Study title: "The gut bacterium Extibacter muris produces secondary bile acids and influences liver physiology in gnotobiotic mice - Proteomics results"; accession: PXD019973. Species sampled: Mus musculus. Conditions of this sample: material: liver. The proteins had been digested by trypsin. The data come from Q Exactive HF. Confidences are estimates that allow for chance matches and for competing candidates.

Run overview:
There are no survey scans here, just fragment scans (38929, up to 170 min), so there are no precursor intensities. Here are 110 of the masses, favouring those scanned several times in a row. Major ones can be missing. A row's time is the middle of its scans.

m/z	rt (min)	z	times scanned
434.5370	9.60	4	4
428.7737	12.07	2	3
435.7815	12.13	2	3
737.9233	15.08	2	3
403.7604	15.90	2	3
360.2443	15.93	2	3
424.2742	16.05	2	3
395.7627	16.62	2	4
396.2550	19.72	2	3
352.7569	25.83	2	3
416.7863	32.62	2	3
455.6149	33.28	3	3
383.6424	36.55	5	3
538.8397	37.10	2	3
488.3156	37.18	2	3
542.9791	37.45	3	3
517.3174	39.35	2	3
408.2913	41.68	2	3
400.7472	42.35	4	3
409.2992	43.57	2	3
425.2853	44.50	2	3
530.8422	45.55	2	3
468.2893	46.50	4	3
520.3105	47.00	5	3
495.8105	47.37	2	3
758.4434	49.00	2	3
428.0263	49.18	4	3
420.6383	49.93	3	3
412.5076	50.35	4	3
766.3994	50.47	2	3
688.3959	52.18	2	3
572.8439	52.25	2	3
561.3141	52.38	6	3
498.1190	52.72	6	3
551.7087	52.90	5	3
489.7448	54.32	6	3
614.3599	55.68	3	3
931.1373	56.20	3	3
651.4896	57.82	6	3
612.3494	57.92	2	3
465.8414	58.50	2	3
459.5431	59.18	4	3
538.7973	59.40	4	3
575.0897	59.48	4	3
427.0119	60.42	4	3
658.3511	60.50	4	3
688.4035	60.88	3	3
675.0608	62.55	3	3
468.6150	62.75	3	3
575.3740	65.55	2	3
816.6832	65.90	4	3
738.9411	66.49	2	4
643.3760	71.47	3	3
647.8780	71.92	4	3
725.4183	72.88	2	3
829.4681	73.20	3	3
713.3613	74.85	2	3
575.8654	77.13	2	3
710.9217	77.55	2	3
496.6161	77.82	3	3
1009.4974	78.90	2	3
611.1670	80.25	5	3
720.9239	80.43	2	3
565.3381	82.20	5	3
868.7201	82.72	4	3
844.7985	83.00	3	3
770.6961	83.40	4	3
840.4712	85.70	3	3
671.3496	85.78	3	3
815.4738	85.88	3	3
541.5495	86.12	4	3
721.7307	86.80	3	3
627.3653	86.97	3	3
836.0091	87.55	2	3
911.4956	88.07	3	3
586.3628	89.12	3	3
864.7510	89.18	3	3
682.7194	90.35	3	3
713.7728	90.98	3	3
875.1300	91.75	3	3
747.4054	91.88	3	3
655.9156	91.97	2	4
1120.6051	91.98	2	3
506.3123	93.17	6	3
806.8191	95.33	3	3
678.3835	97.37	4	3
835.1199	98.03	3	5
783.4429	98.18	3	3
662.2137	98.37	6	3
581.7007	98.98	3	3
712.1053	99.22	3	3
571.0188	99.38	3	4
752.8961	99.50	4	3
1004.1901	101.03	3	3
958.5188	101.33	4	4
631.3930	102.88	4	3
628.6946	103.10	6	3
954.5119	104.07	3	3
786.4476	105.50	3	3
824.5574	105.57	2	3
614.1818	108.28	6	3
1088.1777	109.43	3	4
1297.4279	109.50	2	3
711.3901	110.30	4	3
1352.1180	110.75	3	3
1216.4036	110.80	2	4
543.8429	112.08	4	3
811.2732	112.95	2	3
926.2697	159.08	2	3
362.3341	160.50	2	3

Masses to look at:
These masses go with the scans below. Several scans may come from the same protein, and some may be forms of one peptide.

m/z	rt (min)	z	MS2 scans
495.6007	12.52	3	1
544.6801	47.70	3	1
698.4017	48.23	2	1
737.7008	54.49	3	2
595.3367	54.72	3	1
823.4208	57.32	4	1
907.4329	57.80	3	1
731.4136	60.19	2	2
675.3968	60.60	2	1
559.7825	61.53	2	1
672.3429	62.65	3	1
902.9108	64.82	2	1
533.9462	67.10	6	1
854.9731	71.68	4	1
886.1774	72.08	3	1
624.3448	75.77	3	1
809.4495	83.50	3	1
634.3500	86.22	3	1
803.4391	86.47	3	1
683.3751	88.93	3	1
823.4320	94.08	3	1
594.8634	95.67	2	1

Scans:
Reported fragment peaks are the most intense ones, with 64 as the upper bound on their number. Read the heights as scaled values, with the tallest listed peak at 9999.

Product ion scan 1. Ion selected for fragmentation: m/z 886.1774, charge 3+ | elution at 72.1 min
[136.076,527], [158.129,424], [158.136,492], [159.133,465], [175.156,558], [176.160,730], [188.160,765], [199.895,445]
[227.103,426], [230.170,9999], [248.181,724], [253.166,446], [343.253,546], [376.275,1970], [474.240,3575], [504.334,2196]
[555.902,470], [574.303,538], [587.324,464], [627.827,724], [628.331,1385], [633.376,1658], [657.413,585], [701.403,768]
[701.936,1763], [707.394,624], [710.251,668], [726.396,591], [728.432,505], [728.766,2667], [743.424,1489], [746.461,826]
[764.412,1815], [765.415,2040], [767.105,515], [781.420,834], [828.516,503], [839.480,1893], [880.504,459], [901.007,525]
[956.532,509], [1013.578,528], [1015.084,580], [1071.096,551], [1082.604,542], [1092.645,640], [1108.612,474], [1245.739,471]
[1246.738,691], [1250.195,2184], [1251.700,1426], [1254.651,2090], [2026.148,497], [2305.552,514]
ID: (tmt)-EDLRLPEGDLGK(tmt)EIEQK(tmt)
Confidence in the match: confident, 99%
Peak identities: 230.170 = tag ion, 474.240 = b2, 504.334 = y2, 1254.651 = b9, 376.275 = y1, 839.480 = b5-17, 701.936 = y8^2, 633.376 = y3, 743.424 = b4, 746.461 = y4, 627.827 = b9^2, 726.396 = b4-17, 657.413 = int(LGK(tmt)E), 1082.604 = b7, 901.007 = y12^2, 728.432 = y15^3, 587.324 = b3, 880.504 = prec-17^3

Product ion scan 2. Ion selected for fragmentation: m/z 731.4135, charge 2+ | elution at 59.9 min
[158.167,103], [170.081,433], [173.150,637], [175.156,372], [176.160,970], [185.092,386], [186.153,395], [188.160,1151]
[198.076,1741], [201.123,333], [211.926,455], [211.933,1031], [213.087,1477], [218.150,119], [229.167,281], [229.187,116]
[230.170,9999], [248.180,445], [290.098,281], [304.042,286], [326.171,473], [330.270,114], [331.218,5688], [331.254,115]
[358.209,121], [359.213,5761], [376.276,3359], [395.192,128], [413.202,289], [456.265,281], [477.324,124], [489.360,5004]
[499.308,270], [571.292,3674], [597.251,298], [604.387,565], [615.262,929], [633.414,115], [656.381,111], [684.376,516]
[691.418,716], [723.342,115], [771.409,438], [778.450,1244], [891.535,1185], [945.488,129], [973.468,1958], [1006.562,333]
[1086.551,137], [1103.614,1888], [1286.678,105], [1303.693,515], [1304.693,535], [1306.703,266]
ID: (tmt)-EPDLSSDIK(tmt)
Confidence in the match: confident, 99%
Peak identities: 230.170 = tag ion, 359.213 = b1, 331.218 = a1, 489.360 = y2, 571.292 = b3, 376.276 = y1, 973.468 = b7, 1103.614 = y8, 213.087 = int(PD), 778.450 = y5, 891.535 = y6, 615.262 = int(PDLSSD), 691.418 = y4, 604.387 = y3, 684.376 = b4, 326.171 = int(PDL), 771.409 = b5, 185.092 = int(PD-28), 201.123 = int(LS), 1006.562 = y7, 413.202 = int(PDLS), 456.265 = b2, 290.098 = int(SSD), 1086.551 = b8, 656.381 = a4

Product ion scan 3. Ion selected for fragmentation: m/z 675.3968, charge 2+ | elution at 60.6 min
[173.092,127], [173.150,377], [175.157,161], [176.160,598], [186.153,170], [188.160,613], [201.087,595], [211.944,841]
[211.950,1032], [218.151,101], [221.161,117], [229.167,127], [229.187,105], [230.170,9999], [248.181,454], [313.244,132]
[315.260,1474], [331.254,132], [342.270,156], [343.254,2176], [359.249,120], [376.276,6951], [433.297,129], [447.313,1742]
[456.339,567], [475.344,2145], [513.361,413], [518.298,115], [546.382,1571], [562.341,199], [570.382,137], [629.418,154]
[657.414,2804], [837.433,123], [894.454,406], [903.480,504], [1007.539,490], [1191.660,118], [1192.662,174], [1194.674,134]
ID: (tmt)-IIGGSMDAK(tmt)
Confidence in the match: confident, 99%
Peak identities: 230.170 = tag ion, 376.276 = y1, 657.414 = b5, 343.254 = b1, 447.313 = y2, 315.260 = a1, 456.339 = b2, 903.480 = b7, 1007.539 = y8, 513.361 = b3, 894.454 = y7, 562.341 = y3, 629.418 = a5, 570.382 = b4, 837.433 = y6, 359.249 = y1-17

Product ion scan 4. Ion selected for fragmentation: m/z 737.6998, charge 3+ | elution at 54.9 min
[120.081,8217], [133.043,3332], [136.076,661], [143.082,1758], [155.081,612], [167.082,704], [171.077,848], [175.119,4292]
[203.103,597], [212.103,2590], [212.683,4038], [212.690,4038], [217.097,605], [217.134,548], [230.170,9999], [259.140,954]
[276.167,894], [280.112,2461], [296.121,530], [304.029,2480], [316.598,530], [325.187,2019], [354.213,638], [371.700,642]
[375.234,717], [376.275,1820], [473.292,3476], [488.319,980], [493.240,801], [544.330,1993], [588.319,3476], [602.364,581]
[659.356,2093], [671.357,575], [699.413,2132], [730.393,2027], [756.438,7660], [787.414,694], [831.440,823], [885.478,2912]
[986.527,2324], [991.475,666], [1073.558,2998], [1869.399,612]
ID: AADK(tmt)DTC(cam)FSTEGPNLVTR
Confidence in the match: confident, 99%
Peak identities: 230.170 = tag ion, 120.081 = imm. F, 756.438 = y7, 175.119 = y1, 473.292 = int(DK(tmt)), 588.319 = int(DK(tmt)D), 133.043 = imm. C(cam), 1073.558 = y10, 885.478 = y8, 212.103 = int(PN), 986.527 = y9, 699.413 = y6, 659.356 = int(ADK(tmt)D), 730.393 = b5, 325.187 = int(PNL), 544.330 = int(ADK(tmt)), 143.082 = b2, 488.319 = y4, 259.140 = y2-17, 276.167 = y2, 831.440 = b6, 375.234 = y3, 991.475 = b7, 155.081 = int(GP), 602.364 = y5

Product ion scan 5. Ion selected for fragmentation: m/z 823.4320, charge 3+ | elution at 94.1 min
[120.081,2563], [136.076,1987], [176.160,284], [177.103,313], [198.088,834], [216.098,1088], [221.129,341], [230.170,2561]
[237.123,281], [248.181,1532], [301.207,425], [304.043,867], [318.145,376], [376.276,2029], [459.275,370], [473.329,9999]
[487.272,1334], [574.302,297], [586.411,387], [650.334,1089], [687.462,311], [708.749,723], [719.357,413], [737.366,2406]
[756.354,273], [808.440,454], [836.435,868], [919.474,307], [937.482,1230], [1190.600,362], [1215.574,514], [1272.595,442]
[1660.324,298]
ID: (tmt)-AGEYSVTYDGFNTFTIPK(tmt)
Confidence in the match: confident, 99%
Peak identities: 473.329 = y2, 120.081 = imm. F, 230.170 = tag ion, 737.366 = b5, 376.276 = y1, 136.076 = imm. Y, 487.272 = b3, 937.482 = b7, 650.334 = b4, 216.098 = int(NT), 836.435 = b6, 198.088 = int(NT-18), 1215.574 = b9, 808.440 = a6, 1272.595 = b10, 301.207 = b1, 719.357 = b5-18, 586.411 = y3, 459.275 = a3, 687.462 = y4, 919.474 = b7-18

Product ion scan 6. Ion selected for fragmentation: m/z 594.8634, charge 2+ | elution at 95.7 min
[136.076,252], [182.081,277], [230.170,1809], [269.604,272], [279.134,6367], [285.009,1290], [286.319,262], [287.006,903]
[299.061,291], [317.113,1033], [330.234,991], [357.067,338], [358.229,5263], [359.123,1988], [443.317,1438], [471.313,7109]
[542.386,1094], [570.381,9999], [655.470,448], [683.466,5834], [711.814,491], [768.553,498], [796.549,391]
ID: (tmt)-QLVLLNPY
Confidence in the match: confident, 99%
Peak identities: 570.381 = b3, 471.313 = b2, 279.134 = y2, 683.466 = b4, 358.229 = b1, 230.170 = tag ion, 443.317 = a2, 542.386 = a3, 330.234 = a1, 768.553 = a5, 655.470 = a4, 796.549 = b5, 182.081 = y1, 136.076 = imm. Y

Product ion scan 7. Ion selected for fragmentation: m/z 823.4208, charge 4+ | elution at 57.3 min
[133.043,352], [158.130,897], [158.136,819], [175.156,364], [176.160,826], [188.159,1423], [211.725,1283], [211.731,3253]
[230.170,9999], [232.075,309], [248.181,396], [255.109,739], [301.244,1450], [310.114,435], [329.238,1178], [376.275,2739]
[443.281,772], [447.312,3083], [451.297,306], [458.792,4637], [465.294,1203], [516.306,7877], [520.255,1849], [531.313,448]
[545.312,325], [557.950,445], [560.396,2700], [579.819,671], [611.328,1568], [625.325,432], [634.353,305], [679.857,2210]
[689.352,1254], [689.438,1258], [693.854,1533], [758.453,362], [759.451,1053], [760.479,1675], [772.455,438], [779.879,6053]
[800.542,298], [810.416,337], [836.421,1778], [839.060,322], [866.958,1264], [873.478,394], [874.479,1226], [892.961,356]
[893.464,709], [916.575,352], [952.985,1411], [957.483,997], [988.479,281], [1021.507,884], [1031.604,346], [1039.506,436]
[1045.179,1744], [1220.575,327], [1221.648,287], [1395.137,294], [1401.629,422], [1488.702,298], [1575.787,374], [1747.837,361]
ID: (tmt)-VNK(tmt)EC(cam)C(cam)HGDLLEC(cam)ADDRAELAK(tmt)
Confidence in the match: confident, 99%
Peak identities: 230.170 = tag ion, 516.306 = y7^2, 779.879 = b9^2, 458.792 = y6^2, 447.312 = y2, 376.275 = y1, 560.396 = y3, 520.255 = b9^3, 836.421 = b10^2, 760.479 = y5, 693.854 = b7^2, 301.244 = a1, 952.985 = y15^2, 866.958 = y13^2, 689.438 = y4, 689.352 = y10^2, 465.294 = b4^2, 329.238 = b1, 957.483 = b12^2, 1021.507 = y16^2, 443.281 = b2, 893.464 = b11^2+i, 557.950 = b10^3, 310.114 = int(HGD), 625.325 = b6^2, 892.961 = b11^2, 916.575 = y6, 133.043 = imm. C(cam), 1031.604 = y7, 810.416 = y12^2, 545.312 = b5^2, 232.075 = int(C(cam)A), 800.542 = b3

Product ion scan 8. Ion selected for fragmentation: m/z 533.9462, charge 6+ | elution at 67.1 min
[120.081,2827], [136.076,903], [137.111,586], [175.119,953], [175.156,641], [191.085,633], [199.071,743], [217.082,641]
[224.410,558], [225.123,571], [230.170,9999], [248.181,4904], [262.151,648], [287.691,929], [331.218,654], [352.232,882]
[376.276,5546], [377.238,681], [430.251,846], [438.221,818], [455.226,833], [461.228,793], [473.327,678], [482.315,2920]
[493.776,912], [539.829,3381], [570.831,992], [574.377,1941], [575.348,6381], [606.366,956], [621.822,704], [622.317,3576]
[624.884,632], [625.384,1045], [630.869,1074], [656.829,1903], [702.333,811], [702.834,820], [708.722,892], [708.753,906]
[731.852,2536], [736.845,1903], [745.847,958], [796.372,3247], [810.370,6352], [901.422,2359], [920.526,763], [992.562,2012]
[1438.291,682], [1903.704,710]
ID: (tmt)-FHTVRDEEC(cam)SELSMVADK(tmt)TEK(tmt)
Confidence in the match: confident, 99%
Peak identities: 230.170 = tag ion, 575.348 = y6^2, 810.370 = b11^2, 376.276 = y1, 622.317 = b8^2, 539.829 = y5^2, 482.315 = y4^2, 120.081 = imm. F, 901.422 = b13-18^2, 736.845 = b10-18^2, 745.847 = b10^2, 606.366 = y3, 702.834 = b9^2+i, 702.333 = b9^2, 199.071 = int(SE-18), 377.238 = b1, 217.082 = int(SE), 624.884 = y7^2

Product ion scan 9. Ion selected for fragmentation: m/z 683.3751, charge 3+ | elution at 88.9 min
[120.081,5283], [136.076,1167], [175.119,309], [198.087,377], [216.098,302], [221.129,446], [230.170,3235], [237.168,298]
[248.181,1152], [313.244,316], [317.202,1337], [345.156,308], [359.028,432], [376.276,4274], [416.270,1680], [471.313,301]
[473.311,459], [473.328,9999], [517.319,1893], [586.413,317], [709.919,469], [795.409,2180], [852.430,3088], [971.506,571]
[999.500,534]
Compared with scan 5, this peptide measures about 420.17 Da lighter. The peaks in common include that scan's y1, y2 and y3. Shifted by that mass: that scan's b5 to 317.202 (b1 here), b6 to 416.270 (b2 here), b7 to 517.319 (b3 here), b9 to 795.409 (b5 here), b10 to 852.430 (b6 here).
ID: (tmt)-SVTYDGFNTFTIPK(tmt)
Confidence in the match: confident, 99%
Peak identities: 473.328 = y2, 120.081 = imm. F, 376.276 = y1, 230.170 = tag ion, 852.430 = b6, 795.409 = b5, 517.319 = b3, 416.270 = b2, 317.202 = b1, 136.076 = imm. Y, 971.506 = a7, 999.500 = b7, 198.087 = int(NT-18), 586.413 = y3, 216.098 = int(NT), 237.168 = y2^2

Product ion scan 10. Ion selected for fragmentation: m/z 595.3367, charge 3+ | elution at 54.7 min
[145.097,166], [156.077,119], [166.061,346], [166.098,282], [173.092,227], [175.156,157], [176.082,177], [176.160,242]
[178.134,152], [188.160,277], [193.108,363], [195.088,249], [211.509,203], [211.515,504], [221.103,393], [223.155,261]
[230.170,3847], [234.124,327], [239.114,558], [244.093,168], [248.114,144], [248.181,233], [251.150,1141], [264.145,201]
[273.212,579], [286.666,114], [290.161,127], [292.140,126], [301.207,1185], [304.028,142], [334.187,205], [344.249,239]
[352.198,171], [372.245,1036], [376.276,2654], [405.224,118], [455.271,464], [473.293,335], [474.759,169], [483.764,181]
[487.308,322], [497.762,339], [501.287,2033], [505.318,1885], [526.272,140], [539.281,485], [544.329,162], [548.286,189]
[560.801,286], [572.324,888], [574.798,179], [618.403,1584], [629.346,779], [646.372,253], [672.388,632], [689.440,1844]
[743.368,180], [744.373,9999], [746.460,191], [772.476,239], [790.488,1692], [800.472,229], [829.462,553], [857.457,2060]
ID: (tmt)-AAEAGDLHTALEK(tmt)
Confidence in the match: confident, 99%
Peak identities: 744.373 = b6, 230.170 = tag ion, 376.276 = y1, 857.457 = b7, 501.287 = b3, 505.318 = y2, 689.440 = y4, 790.488 = y5, 618.403 = y3, 301.207 = b1, 251.150 = int(LH), 372.245 = b2, 572.324 = b4, 629.346 = b5, 273.212 = a1, 239.114 = int(HT), 829.462 = a7, 539.281 = b9-18^2, 455.271 = y6-18^2, 221.103 = int(HT-18), 497.762 = b8^2, 473.293 = a3, 487.308 = y2-18, 223.155 = int(LH-28), 772.476 = y5-18, 344.249 = a2, 173.092 = int(TA), 334.187 = int(LHT-18), 548.286 = b9^2, 574.798 = b10-18^2, 352.198 = int(LHT), 244.093 = int(AGD), 145.097 = int(TA-28), 544.329 = a4

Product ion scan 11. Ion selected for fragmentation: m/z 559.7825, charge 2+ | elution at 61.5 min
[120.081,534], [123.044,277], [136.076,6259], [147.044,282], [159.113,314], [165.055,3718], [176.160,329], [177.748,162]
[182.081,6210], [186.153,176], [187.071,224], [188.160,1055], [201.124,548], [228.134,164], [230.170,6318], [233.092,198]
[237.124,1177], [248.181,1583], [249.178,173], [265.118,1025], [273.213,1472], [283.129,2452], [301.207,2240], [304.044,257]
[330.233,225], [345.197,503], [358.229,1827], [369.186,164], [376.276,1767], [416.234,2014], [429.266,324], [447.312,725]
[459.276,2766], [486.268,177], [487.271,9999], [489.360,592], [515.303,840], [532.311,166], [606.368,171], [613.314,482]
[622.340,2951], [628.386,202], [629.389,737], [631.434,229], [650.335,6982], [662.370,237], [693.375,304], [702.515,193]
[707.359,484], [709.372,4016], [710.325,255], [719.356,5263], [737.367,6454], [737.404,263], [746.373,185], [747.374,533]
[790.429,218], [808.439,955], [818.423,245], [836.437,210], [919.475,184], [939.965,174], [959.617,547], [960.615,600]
Compared with scan 5, the neutral mass is about 1349.72 Da lighter. The peaks in common include scan 5's b1, b3, b4, b5 and b6.
ID: (tmt)-AGEYSVTY
Confidence in the match: confident, 99%
Peak identities: 487.271 = b3, 650.335 = b4, 737.367 = b5, 230.170 = tag ion, 136.076 = imm. Y, 182.081 = y1, 719.356 = b5-18, 709.372 = a5, 622.340 = a4, 459.276 = a3, 283.129 = y2, 301.207 = b1, 358.229 = b2, 273.213 = a1, 265.118 = y2-18, 808.439 = a6, 201.124 = int(VT), 818.423 = b6-18, 330.233 = a2, 187.071 = int(GE), 836.437 = b6, 919.475 = b7-18

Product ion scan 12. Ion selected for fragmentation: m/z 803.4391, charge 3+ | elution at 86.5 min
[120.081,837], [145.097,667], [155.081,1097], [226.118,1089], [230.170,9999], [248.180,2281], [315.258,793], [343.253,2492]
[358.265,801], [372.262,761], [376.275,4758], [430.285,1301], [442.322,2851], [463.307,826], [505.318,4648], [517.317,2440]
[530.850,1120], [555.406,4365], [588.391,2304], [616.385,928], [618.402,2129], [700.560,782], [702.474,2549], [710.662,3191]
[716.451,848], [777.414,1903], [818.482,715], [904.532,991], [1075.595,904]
ID: (tmt)-VLLFSDGNSQGATAEAIEK(tmt)
Confidence in the match: confident, 98%
Peak identities: 230.170 = tag ion, 376.275 = y1, 505.318 = y2, 555.406 = b3, 442.322 = b2, 702.474 = b4, 618.402 = y3, 904.532 = b6, 1075.595 = b8, 120.081 = imm. F, 358.265 = y1-18, 818.482 = y5

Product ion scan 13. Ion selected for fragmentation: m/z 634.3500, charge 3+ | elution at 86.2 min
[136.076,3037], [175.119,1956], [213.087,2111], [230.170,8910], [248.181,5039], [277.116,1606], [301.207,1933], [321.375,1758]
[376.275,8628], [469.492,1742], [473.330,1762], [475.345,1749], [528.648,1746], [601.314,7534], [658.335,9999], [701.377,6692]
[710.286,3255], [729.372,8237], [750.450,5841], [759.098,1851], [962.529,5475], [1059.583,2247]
ID: (tmt)-AANN(deam)GALPPDLSYIVR
Confidence in the match: fairly confident, 90%
Alternative assignments: (tmt)-AAN(deam)NGALPPDLSYIVR [doubtful, 5%]
Peak identities (top candidate): 658.335 = b5, 230.170 = tag ion, 729.372 = b6, 601.314 = b4, 701.377 = a6, 750.450 = y6, 962.529 = y8, 136.076 = imm. Y, 1059.583 = y9, 213.087 = int(PD), 175.119 = y1, 301.207 = b1

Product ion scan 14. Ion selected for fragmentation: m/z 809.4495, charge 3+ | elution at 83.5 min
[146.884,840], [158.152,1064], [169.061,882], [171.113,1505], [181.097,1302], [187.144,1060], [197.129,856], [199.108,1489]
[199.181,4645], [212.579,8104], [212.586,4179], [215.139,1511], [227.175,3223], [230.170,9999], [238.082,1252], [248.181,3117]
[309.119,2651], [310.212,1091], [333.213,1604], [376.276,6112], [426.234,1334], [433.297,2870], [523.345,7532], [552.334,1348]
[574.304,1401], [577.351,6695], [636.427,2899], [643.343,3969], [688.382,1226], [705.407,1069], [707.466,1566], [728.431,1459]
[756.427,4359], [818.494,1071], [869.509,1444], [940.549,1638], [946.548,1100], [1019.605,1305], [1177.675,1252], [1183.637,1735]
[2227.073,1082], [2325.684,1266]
ID: (tmt)-GPVC(cam)LLAGGEPTVQLQGSGK(tmt)
Confidence in the match: fairly confident, 90%
Peak identities: 230.170 = tag ion, 577.351 = y4, 376.276 = y1, 756.427 = b5, 643.343 = b4, 433.297 = y2, 1183.637 = b10, 940.549 = b7, 728.431 = a5, 869.509 = b6, 426.234 = int(PTVQ), 688.382 = y5-17, 946.548 = y7, 818.494 = y6, 705.407 = y5

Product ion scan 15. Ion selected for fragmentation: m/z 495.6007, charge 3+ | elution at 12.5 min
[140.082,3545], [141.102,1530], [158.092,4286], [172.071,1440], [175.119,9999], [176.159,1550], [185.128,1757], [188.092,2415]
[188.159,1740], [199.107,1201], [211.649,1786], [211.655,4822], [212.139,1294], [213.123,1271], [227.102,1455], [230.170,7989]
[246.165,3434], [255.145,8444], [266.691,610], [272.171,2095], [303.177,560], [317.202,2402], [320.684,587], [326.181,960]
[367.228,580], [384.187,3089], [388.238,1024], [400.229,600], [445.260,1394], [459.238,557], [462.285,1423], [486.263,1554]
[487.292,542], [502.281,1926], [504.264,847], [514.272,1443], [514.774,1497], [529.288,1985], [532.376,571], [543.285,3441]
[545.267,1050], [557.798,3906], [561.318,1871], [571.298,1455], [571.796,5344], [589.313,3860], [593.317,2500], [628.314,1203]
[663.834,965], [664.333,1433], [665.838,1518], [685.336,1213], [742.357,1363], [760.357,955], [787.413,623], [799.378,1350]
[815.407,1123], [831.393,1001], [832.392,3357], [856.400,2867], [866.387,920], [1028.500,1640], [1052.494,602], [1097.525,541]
ID: (tmt)-LLGSPGSEDGAPR
Confidence in the match: fairly confident, 90%
Peak identities: 175.119 = y1, 255.145 = y2-17, 230.170 = tag ion, 158.092 = y1-17, 272.171 = y2, 326.181 = y3-17, 400.229 = y4

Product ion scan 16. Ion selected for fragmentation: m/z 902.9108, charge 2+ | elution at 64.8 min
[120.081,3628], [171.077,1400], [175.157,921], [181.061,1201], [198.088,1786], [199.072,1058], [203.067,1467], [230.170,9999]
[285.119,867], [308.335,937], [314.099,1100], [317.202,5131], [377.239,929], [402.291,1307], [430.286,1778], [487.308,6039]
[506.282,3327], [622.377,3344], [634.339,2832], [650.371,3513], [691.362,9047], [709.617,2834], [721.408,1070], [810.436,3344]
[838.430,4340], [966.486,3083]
ID: (tmt)-FEAGGFQSSQSTENS
Confidence in the match: fairly confident, 90%
Peak identities: 230.170 = tag ion, 691.362 = b5, 838.430 = b6, 120.081 = imm. F, 810.436 = a6, 506.282 = b2, 966.486 = b7, 634.339 = b4, 203.067 = y2-17, 377.239 = b1

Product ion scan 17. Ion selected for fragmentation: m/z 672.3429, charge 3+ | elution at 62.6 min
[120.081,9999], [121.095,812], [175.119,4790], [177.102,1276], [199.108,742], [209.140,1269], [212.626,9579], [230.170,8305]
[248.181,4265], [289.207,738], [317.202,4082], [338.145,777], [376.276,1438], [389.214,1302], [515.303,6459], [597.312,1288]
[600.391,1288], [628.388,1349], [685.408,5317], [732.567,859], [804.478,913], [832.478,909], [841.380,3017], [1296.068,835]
ID: (tmt)-SPTIGFDNLDEAHVDR
Confidence in the match: leaning, 80%
Alternative assignments: (tmt)-SPTIGFNNLDEAHVDR at M+1 [doubtful, 10%]
Peak identities (top candidate): 120.081 = imm. F, 230.170 = tag ion, 515.303 = b3, 685.408 = b5, 175.119 = y1, 317.202 = b1, 841.380 = y7, 628.388 = b4, 389.214 = y3, 597.312 = y5, 600.391 = a4, 804.478 = a6, 832.478 = b6, 338.145 = int(EAH), 199.108 = int(PT), 289.207 = a1

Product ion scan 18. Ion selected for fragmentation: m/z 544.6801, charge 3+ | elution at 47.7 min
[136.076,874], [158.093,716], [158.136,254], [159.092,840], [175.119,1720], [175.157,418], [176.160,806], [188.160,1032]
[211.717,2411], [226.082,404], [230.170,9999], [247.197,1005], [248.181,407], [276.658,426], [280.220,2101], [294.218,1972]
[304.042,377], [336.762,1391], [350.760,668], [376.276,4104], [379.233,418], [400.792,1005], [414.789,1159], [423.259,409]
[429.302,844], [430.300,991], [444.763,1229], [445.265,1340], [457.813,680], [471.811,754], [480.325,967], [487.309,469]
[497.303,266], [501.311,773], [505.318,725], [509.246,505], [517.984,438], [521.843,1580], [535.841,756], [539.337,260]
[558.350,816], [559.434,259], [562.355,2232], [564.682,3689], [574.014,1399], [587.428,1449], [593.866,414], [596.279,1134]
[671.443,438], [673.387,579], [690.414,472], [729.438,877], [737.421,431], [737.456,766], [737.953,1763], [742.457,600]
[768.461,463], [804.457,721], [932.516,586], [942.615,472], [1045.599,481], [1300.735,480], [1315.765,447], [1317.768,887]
ID: (tmt)-K(tmt)IQNQWK(tmt)
Confidence in the match: confident, 99%
Peak identities: 230.170 = tag ion, 376.276 = y1, 562.355 = y2, 294.218 = b1^2, 587.428 = b1, 414.789 = b3^2, 159.092 = imm. W, 535.841 = b5^2, 471.811 = b4^2, 804.457 = y4, 350.760 = b2^2, 932.516 = y5, 673.387 = y3-17, 1045.599 = y6, 690.414 = y3, 942.615 = b4, 559.434 = a1

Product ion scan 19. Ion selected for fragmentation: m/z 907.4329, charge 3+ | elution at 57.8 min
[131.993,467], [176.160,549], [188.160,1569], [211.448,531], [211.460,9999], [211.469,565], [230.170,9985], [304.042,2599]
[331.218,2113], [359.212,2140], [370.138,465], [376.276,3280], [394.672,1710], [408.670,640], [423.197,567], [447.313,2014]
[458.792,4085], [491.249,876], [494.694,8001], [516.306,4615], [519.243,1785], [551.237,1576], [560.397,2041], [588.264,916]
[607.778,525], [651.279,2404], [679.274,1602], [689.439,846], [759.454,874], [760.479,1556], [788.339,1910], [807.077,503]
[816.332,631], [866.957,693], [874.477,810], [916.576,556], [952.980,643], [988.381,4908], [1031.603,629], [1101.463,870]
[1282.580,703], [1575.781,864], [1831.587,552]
Relative to scan 7, the neutral mass is about 570.38 Da lighter. Recurring here: scan 7's y4, y5, y6, y6^2, y7, y7^2, y13^2 and y15^2. Moved by the same mass, divided by the ion's charge: scan 7's b7^2 to 408.670 (b4^2 here), b9^2 to 494.694 (b6^2 here), b10^2 to 551.237 (b7^2 here), b11^2 to 607.778 (b8^2 here).
ID: (tmt)-EC(cam)C(cam)HGDLLEC(cam)ADDRAELAK(tmt)
Confidence in the match: confident, 99%
Peak identities: 230.170 = tag ion, 494.694 = b6^2, 988.381 = b6, 516.306 = y7^2, 458.792 = y6^2, 376.276 = y1, 651.279 = a3, 359.212 = b1, 331.218 = a1, 560.397 = y3, 447.313 = y2, 788.339 = a4, 519.243 = b2, 679.274 = b3, 551.237 = b7^2, 760.479 = y5, 491.249 = a2, 1101.463 = b7, 689.439 = y4, 866.957 = y13^2, 952.980 = y15^2, 408.670 = b4^2, 816.332 = b4, 1031.603 = y7, 423.197 = int(HGDL), 916.576 = y6, 607.778 = b8^2

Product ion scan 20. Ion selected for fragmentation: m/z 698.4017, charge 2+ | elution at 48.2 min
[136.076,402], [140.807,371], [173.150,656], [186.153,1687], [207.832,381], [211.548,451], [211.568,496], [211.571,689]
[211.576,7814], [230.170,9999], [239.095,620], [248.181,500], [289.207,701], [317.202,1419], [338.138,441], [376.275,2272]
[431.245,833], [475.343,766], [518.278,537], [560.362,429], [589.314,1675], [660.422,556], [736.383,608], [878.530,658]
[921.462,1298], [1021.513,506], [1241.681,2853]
ID: (tmt)-SGGSAFGQVK(tmt)
Confidence in the match: confident, 99%
Peak identities: 230.170 = tag ion, 376.275 = y1, 589.314 = b5, 317.202 = b1, 921.462 = b8, 431.245 = b3, 475.343 = y2, 289.207 = a1, 878.530 = y6, 736.383 = b6, 660.422 = y4, 518.278 = b4

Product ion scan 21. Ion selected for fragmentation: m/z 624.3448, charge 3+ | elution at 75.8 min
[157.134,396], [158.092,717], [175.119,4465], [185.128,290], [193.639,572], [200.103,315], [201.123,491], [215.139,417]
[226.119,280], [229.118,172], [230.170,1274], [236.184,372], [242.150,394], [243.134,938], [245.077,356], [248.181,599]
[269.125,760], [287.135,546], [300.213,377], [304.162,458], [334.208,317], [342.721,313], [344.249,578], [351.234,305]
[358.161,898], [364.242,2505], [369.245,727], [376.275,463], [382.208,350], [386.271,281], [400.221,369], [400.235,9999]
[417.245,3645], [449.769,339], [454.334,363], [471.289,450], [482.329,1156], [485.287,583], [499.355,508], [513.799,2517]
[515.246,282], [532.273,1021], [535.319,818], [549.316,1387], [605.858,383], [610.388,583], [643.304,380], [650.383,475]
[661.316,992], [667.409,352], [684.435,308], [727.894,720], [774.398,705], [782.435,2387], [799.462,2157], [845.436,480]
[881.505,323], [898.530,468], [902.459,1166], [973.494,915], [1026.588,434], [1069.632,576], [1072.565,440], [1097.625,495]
ID: (tmt)-RLQGDVAGALEDLER
Confidence in the match: confident, 99%
Peak identities: 400.235 = b5^2, 175.119 = y1, 417.245 = y3, 513.799 = b8^2, 782.435 = b5-17, 799.462 = b5, 549.316 = b9^2, 230.170 = tag ion, 902.459 = y8, 482.329 = b2-17, 532.273 = y4, 661.316 = y5, 243.134 = int(LE), 973.494 = y9, 358.161 = int(LED), 727.894 = b12^2, 158.092 = y1-17, 774.398 = y6, 485.287 = b7^2, 610.388 = b3-17, 1069.632 = a9, 193.639 = b1^2, 287.135 = y2-17, 499.355 = b2, 1097.625 = b9, 201.123 = int(DL-28), 845.436 = y7, 898.530 = b6, 304.162 = y2, 1072.565 = y10, 1026.588 = b8, 215.139 = int(LE-28), 157.134 = int(AL-28), 242.150 = int(LQ), 605.858 = b10^2, 643.304 = y5-18, 400.221 = y3-17, 245.077 = int(ED), 667.409 = b4-17, 449.769 = b6^2, 881.505 = b6-17, 334.208 = b4-17^2, 200.103 = int(AGA), 342.721 = b4^2, 684.435 = b4, 185.128 = int(AL), 515.246 = y4-17, 386.271 = b1, 229.118 = int(DL)

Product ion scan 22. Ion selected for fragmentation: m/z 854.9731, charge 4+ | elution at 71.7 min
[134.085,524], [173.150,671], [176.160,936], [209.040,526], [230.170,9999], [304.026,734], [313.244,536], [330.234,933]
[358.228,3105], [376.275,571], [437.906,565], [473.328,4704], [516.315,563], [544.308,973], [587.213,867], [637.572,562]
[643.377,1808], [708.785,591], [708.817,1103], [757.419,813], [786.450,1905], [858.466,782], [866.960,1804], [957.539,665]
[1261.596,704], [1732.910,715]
ID: (tmt)-QWVNTVAGEK(tmt)LPEC(cam)EAVC(cam)GK(tmt)PK(tmt)
Confidence in the match: fairly confident, 90%
Peak identities: 230.170 = tag ion, 473.328 = y2, 358.228 = b1, 786.450 = b10^2, 643.377 = b3, 866.960 = y11^2, 544.308 = b2, 330.234 = a1, 587.213 = int(PEC(cam)EA), 757.419 = b4, 858.466 = b5, 1732.910 = y11, 957.539 = b6, 376.275 = y1, 516.315 = a2

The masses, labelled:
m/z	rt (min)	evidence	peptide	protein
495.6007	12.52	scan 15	(tmt)-LLGSPGSEDGAPR	Hsd17b8
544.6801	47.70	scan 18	(tmt)-K(tmt)IQNQWK(tmt)	Hmgcs2
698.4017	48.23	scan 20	(tmt)-SGGSAFGQVK(tmt)	Semg1
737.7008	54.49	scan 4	AADK(tmt)DTC(cam)FSTEGPNLVTR	Alb
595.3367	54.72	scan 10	(tmt)-AAEAGDLHTALEK(tmt)	Ttc36
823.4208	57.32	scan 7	(tmt)-VNK(tmt)EC(cam)C(cam)HGDLLEC(cam)ADDRAELAK(tmt)	Alb
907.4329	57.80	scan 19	(tmt)-EC(cam)C(cam)HGDLLEC(cam)ADDRAELAK(tmt)	Alb
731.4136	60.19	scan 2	(tmt)-EPDLSSDIK(tmt)	Mup11 (or a close relative)
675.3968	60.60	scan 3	(tmt)-IIGGSMDAK(tmt)	Hp
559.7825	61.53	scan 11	(tmt)-AGEYSVTY	Mup11 (or a close relative)
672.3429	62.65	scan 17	(tmt)-SPTIGFDNLDEAHVDR (uncertain)	Iqgap2 (or a close relative), if the peptide is right
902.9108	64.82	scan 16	(tmt)-FEAGGFQSSQSTENS	Coa6
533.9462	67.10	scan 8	(tmt)-FHTVRDEEC(cam)SELSMVADK(tmt)TEK(tmt)	Mup11 (or a close relative)
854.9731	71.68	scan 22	(tmt)-QWVNTVAGEK(tmt)LPEC(cam)EAVC(cam)GK(tmt)PK(tmt)	Hp
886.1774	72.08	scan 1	(tmt)-EDLRLPEGDLGK(tmt)EIEQK(tmt)	Eif5a
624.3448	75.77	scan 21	(tmt)-RLQGDVAGALEDLER	Ttc36
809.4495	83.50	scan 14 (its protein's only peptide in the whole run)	(tmt)-GPVC(cam)LLAGGEPTVQLQGSGK(tmt)	Glyctk (rests on one peptide)
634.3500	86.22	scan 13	(tmt)-AANN(deam)GALPPDLSYIVR (site uncertain)	Cyc1
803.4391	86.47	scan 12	(tmt)-VLLFSDGNSQGATAEAIEK(tmt)	Col6a1
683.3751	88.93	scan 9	(tmt)-SVTYDGFNTFTIPK(tmt)	Mup11 (or a close relative)
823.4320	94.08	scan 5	(tmt)-AGEYSVTYDGFNTFTIPK(tmt)	Mup11 (or a close relative)
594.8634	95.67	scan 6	(tmt)-QLVLLNPY	Ttc36

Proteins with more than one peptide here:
- Scans 2, 5, 8, 9 and 11: 5 peptides of Major urinary protein 11 (Mup11, P04938). These scans cover residues 75-113 and 142-150 of its 181 residues. Each could also come from a close relative.
- Scans 3 and 22: 2 peptides of Haptoglobin (Hp, Q61646). These scans cover residues 73-94 and 103-111 of its 347 residues.
- Scans 4, 7 and 19: 3 peptides of Albumin (Alb, P07724). These scans cover residues 265-286 and 585-602 of its 608 residues.
- Scans 6, 10 and 21: 3 peptides of Tetratricopeptide repeat protein 36 (Ttc36, Q8VBW8). These scans cover residues 58-70, 93-107 and 157-164 of its 186 residues.